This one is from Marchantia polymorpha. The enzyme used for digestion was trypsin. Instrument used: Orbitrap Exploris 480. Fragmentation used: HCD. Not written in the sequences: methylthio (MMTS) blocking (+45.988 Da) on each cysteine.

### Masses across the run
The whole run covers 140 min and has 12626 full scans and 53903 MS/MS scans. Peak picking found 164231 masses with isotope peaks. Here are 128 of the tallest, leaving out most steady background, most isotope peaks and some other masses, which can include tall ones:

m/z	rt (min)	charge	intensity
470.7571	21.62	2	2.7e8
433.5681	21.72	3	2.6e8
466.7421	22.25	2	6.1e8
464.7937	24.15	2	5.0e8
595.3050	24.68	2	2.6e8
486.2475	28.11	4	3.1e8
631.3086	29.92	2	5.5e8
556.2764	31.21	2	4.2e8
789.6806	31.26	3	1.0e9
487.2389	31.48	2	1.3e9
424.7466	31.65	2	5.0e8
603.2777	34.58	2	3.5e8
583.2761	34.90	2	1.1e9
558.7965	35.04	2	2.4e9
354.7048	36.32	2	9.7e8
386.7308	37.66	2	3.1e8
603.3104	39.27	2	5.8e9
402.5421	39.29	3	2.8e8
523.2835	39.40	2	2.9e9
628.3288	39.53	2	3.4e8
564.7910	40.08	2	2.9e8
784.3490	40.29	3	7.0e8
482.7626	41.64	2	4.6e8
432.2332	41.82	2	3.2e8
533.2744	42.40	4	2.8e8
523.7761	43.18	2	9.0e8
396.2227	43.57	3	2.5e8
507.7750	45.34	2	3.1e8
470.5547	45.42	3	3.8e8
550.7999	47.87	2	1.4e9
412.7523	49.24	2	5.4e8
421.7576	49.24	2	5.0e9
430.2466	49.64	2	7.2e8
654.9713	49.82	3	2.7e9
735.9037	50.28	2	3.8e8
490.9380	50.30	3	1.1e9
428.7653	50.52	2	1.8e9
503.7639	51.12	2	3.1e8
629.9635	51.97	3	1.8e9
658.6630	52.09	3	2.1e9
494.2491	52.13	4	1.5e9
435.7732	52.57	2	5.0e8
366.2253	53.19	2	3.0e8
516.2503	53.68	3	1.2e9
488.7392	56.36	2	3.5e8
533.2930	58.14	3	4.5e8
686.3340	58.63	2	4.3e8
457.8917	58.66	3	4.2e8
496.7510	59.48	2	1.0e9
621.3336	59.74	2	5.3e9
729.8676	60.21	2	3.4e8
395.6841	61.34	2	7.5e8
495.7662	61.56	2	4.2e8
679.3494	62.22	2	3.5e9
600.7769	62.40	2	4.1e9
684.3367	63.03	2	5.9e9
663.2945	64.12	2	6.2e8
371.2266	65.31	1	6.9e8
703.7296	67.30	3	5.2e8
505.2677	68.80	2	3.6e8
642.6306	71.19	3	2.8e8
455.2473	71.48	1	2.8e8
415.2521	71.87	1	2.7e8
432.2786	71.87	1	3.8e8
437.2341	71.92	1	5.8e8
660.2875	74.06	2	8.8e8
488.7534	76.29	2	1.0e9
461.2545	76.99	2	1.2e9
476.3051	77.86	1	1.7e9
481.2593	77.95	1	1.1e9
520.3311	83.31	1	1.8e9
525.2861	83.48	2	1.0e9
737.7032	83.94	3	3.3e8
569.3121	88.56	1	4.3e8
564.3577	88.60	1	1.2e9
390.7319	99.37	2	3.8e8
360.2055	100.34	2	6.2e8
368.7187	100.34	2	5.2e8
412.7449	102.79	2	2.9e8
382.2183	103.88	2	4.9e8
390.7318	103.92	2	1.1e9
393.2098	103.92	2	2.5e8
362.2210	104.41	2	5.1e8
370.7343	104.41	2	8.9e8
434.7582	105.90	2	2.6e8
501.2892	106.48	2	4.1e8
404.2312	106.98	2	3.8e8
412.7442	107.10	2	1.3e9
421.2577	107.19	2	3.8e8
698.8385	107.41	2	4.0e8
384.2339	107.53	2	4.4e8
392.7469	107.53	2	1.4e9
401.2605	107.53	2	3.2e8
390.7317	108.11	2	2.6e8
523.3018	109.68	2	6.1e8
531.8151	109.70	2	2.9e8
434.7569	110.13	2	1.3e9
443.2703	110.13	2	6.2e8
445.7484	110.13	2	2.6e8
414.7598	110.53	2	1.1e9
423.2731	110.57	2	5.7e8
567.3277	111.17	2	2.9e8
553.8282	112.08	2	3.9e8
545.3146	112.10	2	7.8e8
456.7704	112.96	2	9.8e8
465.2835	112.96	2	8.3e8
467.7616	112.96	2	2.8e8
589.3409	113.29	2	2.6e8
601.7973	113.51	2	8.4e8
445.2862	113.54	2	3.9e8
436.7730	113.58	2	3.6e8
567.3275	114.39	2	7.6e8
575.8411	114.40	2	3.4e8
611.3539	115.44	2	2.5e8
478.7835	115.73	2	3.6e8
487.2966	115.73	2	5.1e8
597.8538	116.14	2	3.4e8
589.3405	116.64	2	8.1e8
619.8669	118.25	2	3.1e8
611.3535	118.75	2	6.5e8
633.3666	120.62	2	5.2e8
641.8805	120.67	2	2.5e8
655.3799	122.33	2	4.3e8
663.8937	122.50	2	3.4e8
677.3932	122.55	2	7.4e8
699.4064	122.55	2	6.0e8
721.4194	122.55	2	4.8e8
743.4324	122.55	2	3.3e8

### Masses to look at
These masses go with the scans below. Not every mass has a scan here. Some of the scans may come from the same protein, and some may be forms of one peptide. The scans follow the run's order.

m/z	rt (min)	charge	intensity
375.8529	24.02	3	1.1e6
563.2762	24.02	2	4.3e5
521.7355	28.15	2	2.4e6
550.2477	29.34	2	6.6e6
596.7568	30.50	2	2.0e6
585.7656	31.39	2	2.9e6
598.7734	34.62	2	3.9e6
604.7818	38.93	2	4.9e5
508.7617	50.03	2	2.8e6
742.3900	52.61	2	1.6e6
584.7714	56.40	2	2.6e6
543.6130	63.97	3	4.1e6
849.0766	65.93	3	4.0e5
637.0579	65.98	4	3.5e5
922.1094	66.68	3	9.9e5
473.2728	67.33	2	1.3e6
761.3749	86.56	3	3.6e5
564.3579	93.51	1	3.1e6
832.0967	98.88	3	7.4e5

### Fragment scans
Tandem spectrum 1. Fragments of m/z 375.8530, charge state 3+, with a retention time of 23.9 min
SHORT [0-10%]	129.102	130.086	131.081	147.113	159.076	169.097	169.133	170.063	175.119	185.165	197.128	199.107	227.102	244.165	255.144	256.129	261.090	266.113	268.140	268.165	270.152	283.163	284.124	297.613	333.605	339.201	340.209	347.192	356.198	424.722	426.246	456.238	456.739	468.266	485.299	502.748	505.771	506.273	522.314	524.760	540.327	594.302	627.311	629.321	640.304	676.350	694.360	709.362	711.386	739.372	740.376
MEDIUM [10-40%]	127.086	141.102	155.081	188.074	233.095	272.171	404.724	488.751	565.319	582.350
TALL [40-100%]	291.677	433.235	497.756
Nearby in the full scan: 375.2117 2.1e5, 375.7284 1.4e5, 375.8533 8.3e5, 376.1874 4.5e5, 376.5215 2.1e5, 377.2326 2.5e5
ID: MEGPEPGRPR
Posterior probability: 99%
Assigned peaks:
  175.12 y1
  272.17 y2
  485.30 y4
  582.35 y5
  291.68 y5^2
  711.39 y6
  356.20 y6^2
  404.72 y7^2
  270.15 y7^3
  433.24 y8^2
  497.76 y9^2
  261.09 b2
  255.14 y2-NH3
  468.27 y4-NH3
  565.32 y5-NH3
  283.16 y5-NH3^2
  694.36 y6-NH3
  347.19 y6-H2O^2
  424.72 y8-NH3^2
  488.75 y9-H2O^2
  233.10 a2
  127.09 int GP-CO
  155.08 int GP
  199.11 int PE-CO
  227.10 int PE
  266.11 int EGP-H2O
  284.12 int EGP

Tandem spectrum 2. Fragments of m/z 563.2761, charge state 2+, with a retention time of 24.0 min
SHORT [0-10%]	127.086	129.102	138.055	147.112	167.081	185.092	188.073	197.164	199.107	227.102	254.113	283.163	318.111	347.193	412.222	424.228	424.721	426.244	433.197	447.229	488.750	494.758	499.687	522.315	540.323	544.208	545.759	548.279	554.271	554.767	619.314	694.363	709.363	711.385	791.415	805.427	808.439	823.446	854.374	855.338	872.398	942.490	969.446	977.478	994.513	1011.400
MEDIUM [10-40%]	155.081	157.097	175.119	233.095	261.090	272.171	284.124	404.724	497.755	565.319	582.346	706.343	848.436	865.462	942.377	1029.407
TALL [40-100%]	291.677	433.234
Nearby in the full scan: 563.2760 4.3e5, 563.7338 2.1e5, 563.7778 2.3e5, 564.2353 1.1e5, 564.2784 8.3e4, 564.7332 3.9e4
Same neutral mass as scan 1, in a different charge state and at about the same time. Recurring here: scan 1's y1, y2, y5, y5^2, y6, y7^2, y8^2 and y9^2.
ID: MEGPEPGRPR
Posterior probability: 99%
Assigned peaks:
  175.12 y1
  272.17 y2
  582.35 y5
  291.68 y5^2
  711.39 y6
  808.44 y7
  404.72 y7^2
  865.46 y8
  433.23 y8^2
  994.51 y9
  497.76 y9^2
  261.09 b2
  318.11 b3
  544.21 b5
  854.37 b8
  565.32 y5-NH3
  283.16 y5-NH3^2
  694.36 y6-NH3
  347.19 y6-H2O^2
  791.42 y7-NH3
  848.44 y8-NH3
  424.23 y8-H2O^2
  424.72 y8-NH3^2
  977.48 y9-NH3
  488.75 y9-H2O^2
  233.10 a2
  554.27 precursor-H2O^2
  554.77 precursor-NH3^2
  127.09 int GP-CO
  155.08 int GP
  199.11 int PE-CO
  227.10 int PE
  284.12 int EGP

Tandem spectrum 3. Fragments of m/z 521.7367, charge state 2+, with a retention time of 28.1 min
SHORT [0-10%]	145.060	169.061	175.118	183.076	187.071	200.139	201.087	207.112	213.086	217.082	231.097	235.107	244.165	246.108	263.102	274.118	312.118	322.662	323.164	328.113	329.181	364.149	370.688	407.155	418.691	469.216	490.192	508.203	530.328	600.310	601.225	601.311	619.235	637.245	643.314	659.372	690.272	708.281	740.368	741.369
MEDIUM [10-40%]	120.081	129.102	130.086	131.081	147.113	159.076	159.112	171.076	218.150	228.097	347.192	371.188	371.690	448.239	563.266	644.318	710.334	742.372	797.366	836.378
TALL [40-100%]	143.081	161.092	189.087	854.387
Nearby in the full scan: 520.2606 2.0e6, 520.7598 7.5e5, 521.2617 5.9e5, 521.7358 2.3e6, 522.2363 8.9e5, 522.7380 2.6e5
ID: STGSFDTEAK
Posterior probability: 99%
Assigned peaks:
  147.11 y1
  218.15 y2
  347.19 y3
  448.24 y4
  563.27 y5
  710.33 y6
  797.37 y7
  854.39 y8
  189.09 b2
  246.11 b3
  129.10 y1-H2O
  130.09 y1-NH3
  200.14 y2-H2O
  329.18 y3-H2O
  836.38 y8-H2O
  418.69 y8-H2O^2
  469.22 y9-H2O^2
  171.08 b2-H2O
  228.10 b3-H2O
  161.09 a2
  131.08 int TG-CO
  145.06 int GS
  159.08 int TG
  183.08 int EA-H2O
  201.09 int EA
  207.11 int SF-CO
  213.09 int TE-H2O
  217.08 int DT
  231.10 int TE
  235.11 int SF
  263.10 int FD
  364.15 int FDT
  407.16 int GSFD
  120.08 imm(F)

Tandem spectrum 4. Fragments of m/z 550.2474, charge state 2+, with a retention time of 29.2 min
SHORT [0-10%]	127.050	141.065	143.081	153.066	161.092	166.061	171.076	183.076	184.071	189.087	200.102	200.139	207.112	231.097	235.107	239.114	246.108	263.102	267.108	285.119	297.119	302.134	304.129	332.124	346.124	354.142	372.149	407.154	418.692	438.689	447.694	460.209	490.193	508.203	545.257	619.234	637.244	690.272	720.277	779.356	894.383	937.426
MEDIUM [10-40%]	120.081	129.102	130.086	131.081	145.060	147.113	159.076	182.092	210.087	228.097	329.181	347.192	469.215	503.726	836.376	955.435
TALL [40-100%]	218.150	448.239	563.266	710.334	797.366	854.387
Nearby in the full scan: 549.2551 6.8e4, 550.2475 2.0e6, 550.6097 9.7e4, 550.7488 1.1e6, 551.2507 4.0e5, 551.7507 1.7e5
Relative to scan 3, the neutral mass is about 57.02 Da heavier. The peaks in common include that scan's y1, y2, y3, y4, y5, y6, y7 and y8. Shifted by that mass: that scan's b2 to 246.11 (b3 here).
ID: GSTGSFDTEAK
Posterior probability: 99%
Assigned peaks:
  147.11 y1
  218.15 y2
  347.19 y3
  448.24 y4
  563.27 y5
  710.33 y6
  797.37 y7
  854.39 y8
  955.44 y9
  145.06 b2
  246.11 b3
  129.10 y1-H2O
  130.09 y1-NH3
  200.14 y2-H2O
  329.18 y3-H2O
  545.26 y5-H2O
  779.36 y7-H2O
  836.38 y8-H2O
  418.69 y8-H2O^2
  937.43 y9-H2O
  469.22 y9-H2O^2
  127.05 b2-H2O
  228.10 b3-H2O
  285.12 b4-H2O
  372.15 b5-H2O
  131.08 int TG-CO
  141.07 int TG-H2O
  159.08 int TG
  161.09 int ST-CO
  171.08 int ST-H2O
  189.09 int ST
  207.11 int SF-CO
  231.10 int TE
  235.11 int SF
  263.10 int FD
  302.13 int TEA
  346.12 int DTE
  407.15 int GSFD
  120.08 imm(F)

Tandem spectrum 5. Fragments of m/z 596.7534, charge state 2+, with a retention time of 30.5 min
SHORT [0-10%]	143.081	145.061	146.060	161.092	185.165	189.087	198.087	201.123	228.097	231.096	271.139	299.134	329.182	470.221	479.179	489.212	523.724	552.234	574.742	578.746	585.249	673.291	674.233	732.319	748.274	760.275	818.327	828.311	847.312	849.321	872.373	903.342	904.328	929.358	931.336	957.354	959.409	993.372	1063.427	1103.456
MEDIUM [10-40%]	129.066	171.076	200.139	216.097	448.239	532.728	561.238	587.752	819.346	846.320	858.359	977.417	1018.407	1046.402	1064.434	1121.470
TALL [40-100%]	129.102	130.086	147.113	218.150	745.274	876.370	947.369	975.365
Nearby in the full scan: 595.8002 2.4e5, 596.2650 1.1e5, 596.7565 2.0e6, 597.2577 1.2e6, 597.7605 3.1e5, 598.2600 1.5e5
Relative to scan 4, this peptide measures about 93.01 Da heavier. The peaks in common include scan 4's y1, y2 and y4.
ID: AGSTGSFDTEAK, carrying a sodium ion in place of a proton (+21.982 Da) at an undetermined site
Posterior probability: 90%
Assigned peaks:
  147.11 y1
  218.15 y2
  448.24 y4
  585.25 y5
  732.32 y6
  819.35 y7
  876.37 y8
  977.42 y9
  489.21 y9^2
  532.73 y10^2
  1121.47 y11
  561.24 y11^2
  129.07 b2
  216.10 b3
  745.27 b8
  846.32 b9
  975.37 b10
  1046.40 b11
  129.10 y1-H2O
  130.09 y1-NH3
  200.14 y2-H2O
  201.12 y2-NH3
  329.18 y3-H2O
  858.36 y8-H2O
  959.41 y9-H2O
  523.72 y10-H2O^2
  1103.46 y11-H2O
  552.23 y11-H2O^2
  198.09 b3-H2O
  299.13 b4-H2O
  828.31 b9-H2O
  957.35 b10-H2O
  818.33 a9
  947.37 a10
  1018.41 a11
  587.75 precursor-H2O^2
  145.06 int GS
  161.09 int ST-CO
  171.08 int ST-H2O
  189.09 int ST
  231.10 int TE

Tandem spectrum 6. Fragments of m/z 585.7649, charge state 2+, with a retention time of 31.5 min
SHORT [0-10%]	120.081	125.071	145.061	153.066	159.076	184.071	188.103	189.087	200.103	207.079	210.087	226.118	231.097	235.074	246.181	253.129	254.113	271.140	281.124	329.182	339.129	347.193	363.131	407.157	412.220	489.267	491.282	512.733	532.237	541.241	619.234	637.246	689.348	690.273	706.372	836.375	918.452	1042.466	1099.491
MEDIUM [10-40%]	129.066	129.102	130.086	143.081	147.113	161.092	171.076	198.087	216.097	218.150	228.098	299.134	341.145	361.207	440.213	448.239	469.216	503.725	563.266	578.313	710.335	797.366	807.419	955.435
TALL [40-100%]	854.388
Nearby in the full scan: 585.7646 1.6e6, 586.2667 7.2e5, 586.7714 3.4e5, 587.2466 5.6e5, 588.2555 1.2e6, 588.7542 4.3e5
Compared with scan 5, the neutral mass is about 21.98 Da lighter. Shared peaks include scan 5's b2, b3, y1, y2 and y4. Moved by the same mass: scan 5's y5 to 563.27, y6 to 710.34, y7 to 797.37, y8 to 854.39, y9 to 955.44.
ID: AGSTGSFDTEAK
Posterior probability: 99%
Assigned peaks:
  147.11 y1
  218.15 y2
  347.19 y3
  448.24 y4
  563.27 y5
  710.34 y6
  797.37 y7
  854.39 y8
  955.44 y9
  1042.47 y10
  1099.49 y11
  129.07 b2
  216.10 b3
  129.10 y1-H2O
  130.09 y1-NH3
  329.18 y3-H2O
  836.38 y8-H2O
  469.22 y9-H2O^2
  512.73 y10-H2O^2
  541.24 y11-H2O^2
  198.09 b3-H2O
  299.13 b4-H2O
  188.10 a3
  145.06 int GS
  159.08 int TG
  161.09 int ST-CO
  171.08 int ST-H2O
  189.09 int ST
  231.10 int TE
  407.16 int GSFD
  120.08 imm(F)

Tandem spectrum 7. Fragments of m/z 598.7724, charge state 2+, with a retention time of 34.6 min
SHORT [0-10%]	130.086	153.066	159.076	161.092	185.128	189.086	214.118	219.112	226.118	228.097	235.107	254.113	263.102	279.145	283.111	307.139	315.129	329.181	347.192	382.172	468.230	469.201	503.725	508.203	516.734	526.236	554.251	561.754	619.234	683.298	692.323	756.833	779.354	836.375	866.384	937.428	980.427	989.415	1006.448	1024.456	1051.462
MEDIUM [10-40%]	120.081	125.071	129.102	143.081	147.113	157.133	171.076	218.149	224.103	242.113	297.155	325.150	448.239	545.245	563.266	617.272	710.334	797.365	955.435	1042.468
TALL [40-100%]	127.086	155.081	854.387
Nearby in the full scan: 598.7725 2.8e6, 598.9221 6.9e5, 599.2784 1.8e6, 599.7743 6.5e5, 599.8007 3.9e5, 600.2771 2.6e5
Against scan 6, the neutral mass is about 26.01 Da heavier. Shared peaks include scan 6's y3, y4, y5, y6, y7, y8, y9 and y10. Shifted by that mass: scan 6's b2 to 155.08, b3 to 242.11.
ID: (+26)-AGSTGSFDTEAK
Posterior probability: 85%
Other contenders: none of these [15%]
Assigned peaks:
  147.11 y1
  218.15 y2
  347.19 y3
  448.24 y4
  563.27 y5
  710.33 y6
  797.37 y7
  854.39 y8
  955.44 y9
  1042.47 y10
  155.08 b2
  242.11 b3
  129.10 y1-H2O
  130.09 y1-NH3
  329.18 y3-H2O
  692.32 y6-H2O
  779.35 y7-H2O
  836.38 y8-H2O
  937.43 y9-H2O
  1024.46 y10-H2O
  224.10 b3-H2O
  325.15 b4-H2O
  382.17 b5-H2O
  469.20 b6-H2O
  127.09 a2
  214.12 a3
  159.08 int TG
  161.09 int ST-CO
  171.08 int ST-H2O
  189.09 int ST
  235.11 int SF
  263.10 int FD
  120.08 imm(F)

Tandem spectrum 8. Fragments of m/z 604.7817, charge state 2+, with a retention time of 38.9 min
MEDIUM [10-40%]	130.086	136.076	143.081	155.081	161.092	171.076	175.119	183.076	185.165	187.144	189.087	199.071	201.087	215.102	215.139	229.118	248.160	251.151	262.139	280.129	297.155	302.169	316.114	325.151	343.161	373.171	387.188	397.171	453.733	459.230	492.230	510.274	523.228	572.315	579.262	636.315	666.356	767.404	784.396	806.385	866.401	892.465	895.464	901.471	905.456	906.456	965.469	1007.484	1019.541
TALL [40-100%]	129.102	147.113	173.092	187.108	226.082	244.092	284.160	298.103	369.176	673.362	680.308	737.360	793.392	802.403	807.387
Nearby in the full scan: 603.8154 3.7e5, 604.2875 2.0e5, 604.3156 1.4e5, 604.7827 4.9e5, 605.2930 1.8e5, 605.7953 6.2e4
ID: ENVETLSNM(ox)R
Posterior probability: 99%
Assigned peaks:
  175.12 y1
  523.23 y4
  636.32 y5
  737.36 y6
  866.40 y7
  965.47 y8
  244.09 b2
  343.16 b3
  459.23 y4-CH4SO
  572.32 y5-CH4SO
  673.36 y6-CH4SO
  802.40 y7-CH4SO
  901.47 y8-CH4SO
  226.08 b2-H2O
  325.15 b3-H2O

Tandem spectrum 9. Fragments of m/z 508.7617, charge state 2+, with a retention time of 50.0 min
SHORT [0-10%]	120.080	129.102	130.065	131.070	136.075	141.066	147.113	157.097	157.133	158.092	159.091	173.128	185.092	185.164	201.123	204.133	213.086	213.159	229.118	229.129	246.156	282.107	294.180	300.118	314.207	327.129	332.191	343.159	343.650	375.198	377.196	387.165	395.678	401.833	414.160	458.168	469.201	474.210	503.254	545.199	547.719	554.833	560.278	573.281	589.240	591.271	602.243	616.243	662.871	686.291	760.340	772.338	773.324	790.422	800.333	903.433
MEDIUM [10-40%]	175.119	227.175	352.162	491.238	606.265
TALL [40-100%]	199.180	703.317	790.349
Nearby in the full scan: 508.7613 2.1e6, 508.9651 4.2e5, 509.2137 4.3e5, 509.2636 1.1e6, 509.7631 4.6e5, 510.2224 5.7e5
ID: LISPDNMAR
Posterior probability: 99%
Assigned peaks:
  175.12 y1
  246.16 y2
  377.20 y3
  491.24 y4
  606.27 y5
  703.32 y6
  352.16 y6^2
  790.35 y7
  395.68 y7^2
  903.43 y8
  227.18 b2
  314.21 b3
  158.09 y1-NH3
  229.13 y2-NH3
  474.21 y4-NH3
  589.24 y5-NH3
  686.29 y6-NH3
  343.16 y6-H2O^2
  343.65 y6-NH3^2
  772.34 y7-H2O
  773.32 y7-NH3
  387.17 y7-NH3^2
  199.18 a2
  157.10 int SP-CO
  173.13 int IS-CO
  185.09 int SP
  201.12 int IS
  213.09 int PD
  282.11 int SPD-H2O
  300.12 int SPD
  327.13 int PDN
  414.16 int SPDN
  458.17 int PDNM

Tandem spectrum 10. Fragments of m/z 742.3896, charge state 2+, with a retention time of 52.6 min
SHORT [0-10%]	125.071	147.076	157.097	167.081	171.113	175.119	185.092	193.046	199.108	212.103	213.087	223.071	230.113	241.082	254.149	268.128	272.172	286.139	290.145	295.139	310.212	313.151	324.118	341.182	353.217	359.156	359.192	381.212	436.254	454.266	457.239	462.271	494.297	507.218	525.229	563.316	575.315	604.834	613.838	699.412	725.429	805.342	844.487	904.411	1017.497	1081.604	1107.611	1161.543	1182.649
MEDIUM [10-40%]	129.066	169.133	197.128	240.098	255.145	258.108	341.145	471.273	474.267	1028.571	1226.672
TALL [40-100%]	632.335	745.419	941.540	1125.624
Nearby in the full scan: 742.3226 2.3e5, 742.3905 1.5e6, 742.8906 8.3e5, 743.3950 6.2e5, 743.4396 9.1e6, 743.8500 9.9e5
ID: EQTPSPVIGTPTTR
Posterior probability: 99%
Assigned peaks:
  175.12 y1
  474.27 y4
  575.32 y5
  632.34 y6
  745.42 y7
  844.49 y8
  941.54 y9
  471.27 y9^2
  1028.57 y10
  1125.62 y11
  563.32 y11^2
  1226.67 y12
  613.84 y12^2
  258.11 b2
  359.16 b3
  457.24 y4-NH3
  462.27 y9-H2O^2
  1107.61 y11-H2O
  604.83 y12-H2O^2
  240.10 b2-H2O
  241.08 b2-NH3
  341.15 b3-H2O
  525.23 b5-H2O
  230.11 a2
  157.10 int PS-CO
  167.08 int PS-H2O
  169.13 int PV-CO
  171.11 int IG
  185.09 int PS
  197.13 int PV
  199.11 int TP
  268.13 int TPS-H2O
  286.14 int TPS
  310.21 int PVI
  381.21 int PSPV
  494.30 int PSPVI

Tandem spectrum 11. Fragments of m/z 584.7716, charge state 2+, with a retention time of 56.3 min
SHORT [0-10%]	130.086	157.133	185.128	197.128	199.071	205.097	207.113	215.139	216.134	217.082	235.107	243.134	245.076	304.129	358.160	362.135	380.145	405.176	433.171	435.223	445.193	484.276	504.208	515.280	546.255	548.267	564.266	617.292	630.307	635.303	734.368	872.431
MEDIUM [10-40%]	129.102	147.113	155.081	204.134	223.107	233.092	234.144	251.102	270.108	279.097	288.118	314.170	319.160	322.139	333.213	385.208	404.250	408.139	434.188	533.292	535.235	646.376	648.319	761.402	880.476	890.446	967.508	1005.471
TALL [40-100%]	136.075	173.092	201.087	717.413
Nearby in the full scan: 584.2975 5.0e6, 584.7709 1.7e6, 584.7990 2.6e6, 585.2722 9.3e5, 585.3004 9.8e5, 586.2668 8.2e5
ID: YDEILTDDGK
Posterior probability: 99%
Assigned peaks:
  147.11 y1
  204.13 y2
  319.16 y3
  434.19 y4
  535.24 y5
  648.32 y6
  761.40 y7
  890.45 y8
  1005.47 y9
  279.10 b2
  408.14 b3
  129.10 y1-H2O
  130.09 y1-NH3
  630.31 y6-H2O
  872.43 y8-H2O
  251.10 a2
  380.15 a3
  358.16 int DEI
  445.19 int LTDD
  136.08 imm(Y)

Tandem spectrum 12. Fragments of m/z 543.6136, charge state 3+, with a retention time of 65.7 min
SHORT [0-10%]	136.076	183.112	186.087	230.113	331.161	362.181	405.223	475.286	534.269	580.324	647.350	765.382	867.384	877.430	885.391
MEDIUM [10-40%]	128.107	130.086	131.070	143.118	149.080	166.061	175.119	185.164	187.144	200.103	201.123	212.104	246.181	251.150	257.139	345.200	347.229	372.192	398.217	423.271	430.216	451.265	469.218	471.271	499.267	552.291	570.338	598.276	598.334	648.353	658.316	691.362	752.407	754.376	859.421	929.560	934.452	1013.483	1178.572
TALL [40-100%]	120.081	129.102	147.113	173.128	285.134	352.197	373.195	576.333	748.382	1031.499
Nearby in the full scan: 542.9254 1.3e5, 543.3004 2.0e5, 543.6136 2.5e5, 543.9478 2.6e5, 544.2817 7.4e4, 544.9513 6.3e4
ID: VTIHFPGEGDTQTVK
Posterior probability: 99%
Assigned peaks:
  147.11 y1
  246.18 y2
  347.23 y3
  475.29 y4
  576.33 y5
  691.36 y6
  748.38 y7
  877.43 y8
  934.45 y9
  1031.50 y10
  1178.57 y11
  658.32 y12^2
  765.38 y14^2
  201.12 b2
  451.27 b4
  598.33 b5
  752.41 b7
  129.10 y1-H2O
  130.09 y1-NH3
  859.42 y8-H2O
  1013.48 y10-H2O
  183.11 b2-H2O
  580.32 b5-H2O
  173.13 a2
  423.27 a4
  570.34 a5
  212.10 int TQ-H2O
  230.11 int TQ
  251.15 int IH
  257.14 int HF-CO
  285.13 int HF
  331.16 int TQT
  352.20 int TIH
  398.22 int IHF
  499.27 int TIHF
  120.08 imm(F)

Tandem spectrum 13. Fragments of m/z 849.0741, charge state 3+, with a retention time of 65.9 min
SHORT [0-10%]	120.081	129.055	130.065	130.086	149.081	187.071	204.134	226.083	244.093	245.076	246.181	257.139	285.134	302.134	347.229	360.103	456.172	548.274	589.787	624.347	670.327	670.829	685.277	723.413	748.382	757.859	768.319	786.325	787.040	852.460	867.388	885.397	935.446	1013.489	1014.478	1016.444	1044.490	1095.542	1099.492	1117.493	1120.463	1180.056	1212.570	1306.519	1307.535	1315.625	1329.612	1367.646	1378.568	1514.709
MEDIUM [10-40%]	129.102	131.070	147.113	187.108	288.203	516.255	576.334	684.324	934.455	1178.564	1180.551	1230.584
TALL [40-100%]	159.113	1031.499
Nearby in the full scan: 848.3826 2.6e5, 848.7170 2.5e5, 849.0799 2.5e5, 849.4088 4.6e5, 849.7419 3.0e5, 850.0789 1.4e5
Relative to scan 12, the neutral mass is about 916.38 Da heavier. Shared peaks include scan 12's y1, y2, y3, y5, y7, y9, y10 and y11. Shifted by that mass: scan 12's b2 to 1117.49 (b10 here), b4 to 1367.65 (b12 here), b5 to 1514.71 (b13 here).
ID: SVDEDENKVTIHFPGEGDTQTVK
Posterior probability: 99%
Assigned peaks:
  147.11 y1
  246.18 y2
  347.23 y3
  576.33 y5
  748.38 y7
  934.46 y9
  1031.50 y10
  516.26 y10^2
  1178.56 y11
  589.79 y11^2
  1315.63 y12
  1180.06 y21^2
  787.04 y21^3
  187.11 b2
  302.13 b3
  1016.44 b9
  1117.49 b10
  1230.58 b11
  1367.65 b12
  684.32 b12^2
  1514.71 b13
  757.86 b13^2
  129.10 y1-H2O
  130.09 y1-NH3
  1013.49 y10-H2O
  1014.48 y10-NH3
  1099.49 b10-H2O
  1212.57 b11-H2O
  159.11 a2
  187.07 int GE
  226.08 int EN-H2O
  244.09 int EN
  245.08 int DE
  257.14 int HF-CO
  285.13 int HF
  360.10 int DED
  456.17 int PGEGD
  120.08 imm(F)
  1180.55 y21^2 iso1

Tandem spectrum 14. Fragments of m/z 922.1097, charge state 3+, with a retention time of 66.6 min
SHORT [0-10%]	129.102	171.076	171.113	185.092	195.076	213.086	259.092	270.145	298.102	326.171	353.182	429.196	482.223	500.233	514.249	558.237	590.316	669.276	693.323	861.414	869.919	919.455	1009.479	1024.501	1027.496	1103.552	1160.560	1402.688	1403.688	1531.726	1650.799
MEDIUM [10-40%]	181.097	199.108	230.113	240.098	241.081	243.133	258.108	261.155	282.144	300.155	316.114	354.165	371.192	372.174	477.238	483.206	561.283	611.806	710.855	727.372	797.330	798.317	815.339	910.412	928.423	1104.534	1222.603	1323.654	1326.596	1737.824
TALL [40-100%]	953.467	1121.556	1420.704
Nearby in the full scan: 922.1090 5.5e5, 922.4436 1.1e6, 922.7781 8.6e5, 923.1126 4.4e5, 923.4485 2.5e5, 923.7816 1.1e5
ID: QELEEGEIVSTEPTTPAPEHSLENK
Posterior probability: 99%
Assigned peaks:
  261.16 y2
  590.32 y5
  727.37 y6
  953.47 y8
  477.24 y8^2
  1024.50 y9
  1121.56 y10
  561.28 y10^2
  1222.60 y11
  611.81 y11^2
  1323.65 y12
  1420.70 y13
  710.86 y13^2
  1650.80 y15
  1737.82 y16
  258.11 b2
  371.19 b3
  500.23 b4
  815.34 b7
  928.42 b8
  1027.50 b9
  129.10 y1-H2O
  1103.55 y10-H2O
  1104.53 y10-NH3
  1402.69 y13-H2O
  1403.69 y13-NH3
  1531.73 y14-H2O
  240.10 b2-H2O
  241.08 b2-NH3
  353.18 b3-H2O
  354.17 b3-NH3
  482.22 b4-H2O
  483.21 b4-NH3
  669.28 b6-NH3
  797.33 b7-H2O
  798.32 b7-NH3
  910.41 b8-H2O
  1009.48 b9-H2O
  1326.60 b12-H2O
  230.11 a2
  171.11 int PT-CO
  181.10 int PT-H2O
  199.11 int PT
  243.13 int EL
  259.09 int EE
  270.15 int TPA
  282.14 int GEI-H2O
  298.10 int EEG-H2O
  300.16 int GEI
  316.11 int EEG
  372.17 int ELE
  429.20 int LEEG
  693.32 int PEHSLE

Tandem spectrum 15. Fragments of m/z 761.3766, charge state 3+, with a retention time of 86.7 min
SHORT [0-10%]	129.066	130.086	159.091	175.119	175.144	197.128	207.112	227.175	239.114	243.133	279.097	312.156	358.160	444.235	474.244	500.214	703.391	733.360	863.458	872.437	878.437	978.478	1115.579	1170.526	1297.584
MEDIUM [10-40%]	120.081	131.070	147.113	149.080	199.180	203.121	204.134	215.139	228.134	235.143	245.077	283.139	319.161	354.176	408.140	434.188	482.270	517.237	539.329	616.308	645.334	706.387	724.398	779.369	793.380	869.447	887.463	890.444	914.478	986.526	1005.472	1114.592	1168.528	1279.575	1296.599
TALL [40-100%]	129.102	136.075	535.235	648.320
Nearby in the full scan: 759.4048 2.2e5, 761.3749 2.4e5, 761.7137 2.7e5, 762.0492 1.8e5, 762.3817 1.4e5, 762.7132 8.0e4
Relative to scan 11, the neutral mass is about 1113.58 Da heavier. The peaks in common include that scan's y1, y2, y3, y4, y5, y6, y8 and y9.
ID: ELKPGQAYVQYDEILTDDGK
Posterior probability: 99%
Assigned peaks:
  147.11 y1
  204.13 y2
  319.16 y3
  434.19 y4
  535.24 y5
  648.32 y6
  890.44 y8
  1005.47 y9
  1168.53 y10
  1296.60 y11
  243.13 b2
  724.40 b7
  887.46 b8
  444.24 b8^2
  986.53 b9
  1114.59 b10
  129.10 y1-H2O
  130.09 y1-NH3
  872.44 y8-H2O
  1279.58 y11-NH3
  706.39 b7-H2O
  869.45 b8-H2O
  215.14 a2
  199.18 int IL-CO
  227.18 int IL
  228.13 int VQ
  245.08 int DE
  279.10 int YD
  283.14 int PGQ
  354.18 int PGQA
  358.16 int DEI
  408.14 int YDE
  517.24 int PGQAY
  616.31 int PGQAYV
  136.08 imm(Y)

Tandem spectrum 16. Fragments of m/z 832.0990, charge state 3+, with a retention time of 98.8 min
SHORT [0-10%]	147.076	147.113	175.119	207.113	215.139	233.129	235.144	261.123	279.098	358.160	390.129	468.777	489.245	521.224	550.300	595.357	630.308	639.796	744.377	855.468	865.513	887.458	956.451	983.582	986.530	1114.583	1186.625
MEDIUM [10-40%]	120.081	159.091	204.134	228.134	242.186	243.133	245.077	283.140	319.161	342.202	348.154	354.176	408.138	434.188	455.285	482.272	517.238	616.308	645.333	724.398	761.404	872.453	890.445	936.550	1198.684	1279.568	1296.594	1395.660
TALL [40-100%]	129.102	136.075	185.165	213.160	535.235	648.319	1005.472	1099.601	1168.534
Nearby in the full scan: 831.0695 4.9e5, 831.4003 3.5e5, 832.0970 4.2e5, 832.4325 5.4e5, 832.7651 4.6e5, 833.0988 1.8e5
Against scan 15, this peptide measures about 212.17 Da heavier. Recurring here: scan 15's y3, y4, y5, y6, y8, y9, y10 and y11. Shifted by that mass: scan 15's b7 to 936.55 (b9 here), b9 to 1198.68 (b11 here).
ID: VLELKPGQAYVQYDEILTDDGK
Posterior probability: 90%
Assigned peaks:
  147.11 y1
  204.13 y2
  319.16 y3
  434.19 y4
  535.24 y5
  648.32 y6
  761.40 y7
  890.45 y8
  1005.47 y9
  1168.53 y10
  1296.59 y11
  1395.66 y12
  956.45 y17^2
  213.16 b2
  342.20 b3
  455.29 b4
  865.51 b8
  936.55 b9
  468.78 b9^2
  1198.68 b11
  129.10 y1-H2O
  630.31 y6-H2O
  744.38 y7-NH3
  1279.57 y11-NH3
  639.80 y11-H2O^2
  185.17 a2
  215.14 int LT
  228.13 int VQ
  242.19 int LK
  243.13 int LE
  245.08 int DE
  279.10 int YD
  283.14 int PGQ
  354.18 int PGQA
  358.16 int DEI
  390.13 int YDE-H2O
  408.14 int YDE
  517.24 int PGQAY
  521.22 int YDEI
  616.31 int PGQAYV
  136.08 imm(Y)

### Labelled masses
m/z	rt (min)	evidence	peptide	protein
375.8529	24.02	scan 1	MEGPEPGRPR	QLQ domain-containing protein (A0AAF6BMA9)
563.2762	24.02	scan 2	MEGPEPGRPR	QLQ domain-containing protein (A0AAF6BMA9)
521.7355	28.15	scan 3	STGSFDTEAK	CASP-like protein (A0A176VZH5)
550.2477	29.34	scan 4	GSTGSFDTEAK	CASP-like protein (A0A176VZH5)
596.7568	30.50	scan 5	AGSTGSFDTEAK with a sodium ion in place of a proton (+21.982 Da); the site is not settled	CASP-like protein (A0A176VZH5)
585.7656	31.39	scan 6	AGSTGSFDTEAK	CASP-like protein (A0A176VZH5)
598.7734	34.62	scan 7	(+26)-AGSTGSFDTEAK	CASP-like protein (A0A176VZH5)
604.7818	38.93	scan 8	ENVETLSNM(ox)R	QLQ domain-containing protein (A0AAF6BMA9)
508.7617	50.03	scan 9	LISPDNMAR	QLQ domain-containing protein (A0AAF6BMA9)
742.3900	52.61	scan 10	EQTPSPVIGTPTTR	QLQ domain-containing protein (A0AAF6BMA9)
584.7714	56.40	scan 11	YDEILTDDGK	QLQ domain-containing protein (A0AAF6BMA9)
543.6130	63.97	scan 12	VTIHFPGEGDTQTVK	QLQ domain-containing protein (A0AAF6BMA9)
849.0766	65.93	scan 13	SVDEDENKVTIHFPGEGDTQTVK	QLQ domain-containing protein (A0AAF6BMA9)
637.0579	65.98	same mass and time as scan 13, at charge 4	SVDEDENKVTIHFPGEGDTQTVK	QLQ domain-containing protein (A0AAF6BMA9)
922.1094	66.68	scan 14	QELEEGEIVSTEPTTPAPEHSLENK	eIF-4F 25 kDa subunit (A0A176WBP8)
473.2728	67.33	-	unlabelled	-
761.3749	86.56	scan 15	ELKPGQAYVQYDEILTDDGK	QLQ domain-containing protein (A0AAF6BMA9)
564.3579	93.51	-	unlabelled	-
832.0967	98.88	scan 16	VLELKPGQAYVQYDEILTDDGK	QLQ domain-containing protein (A0AAF6BMA9)

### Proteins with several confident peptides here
- Scans 1, 2, 8, 9, 10, 11, 12, 13, 15 and 16: 9 peptides of QLQ domain-containing protein (Mp_6g01160, A0AAF6BMA9). These scans cover residues 710-731, 744-753, 756-764, 806-828, 1005-1014 and 1021-1034 of its 1051 residues.
- Scans 3, 4, 5, 6 and 7: 3 peptides of CASP-like protein (AXG93_3786s1070, A0A176VZH5). These scans cover residues 195-206 of its 383 residues.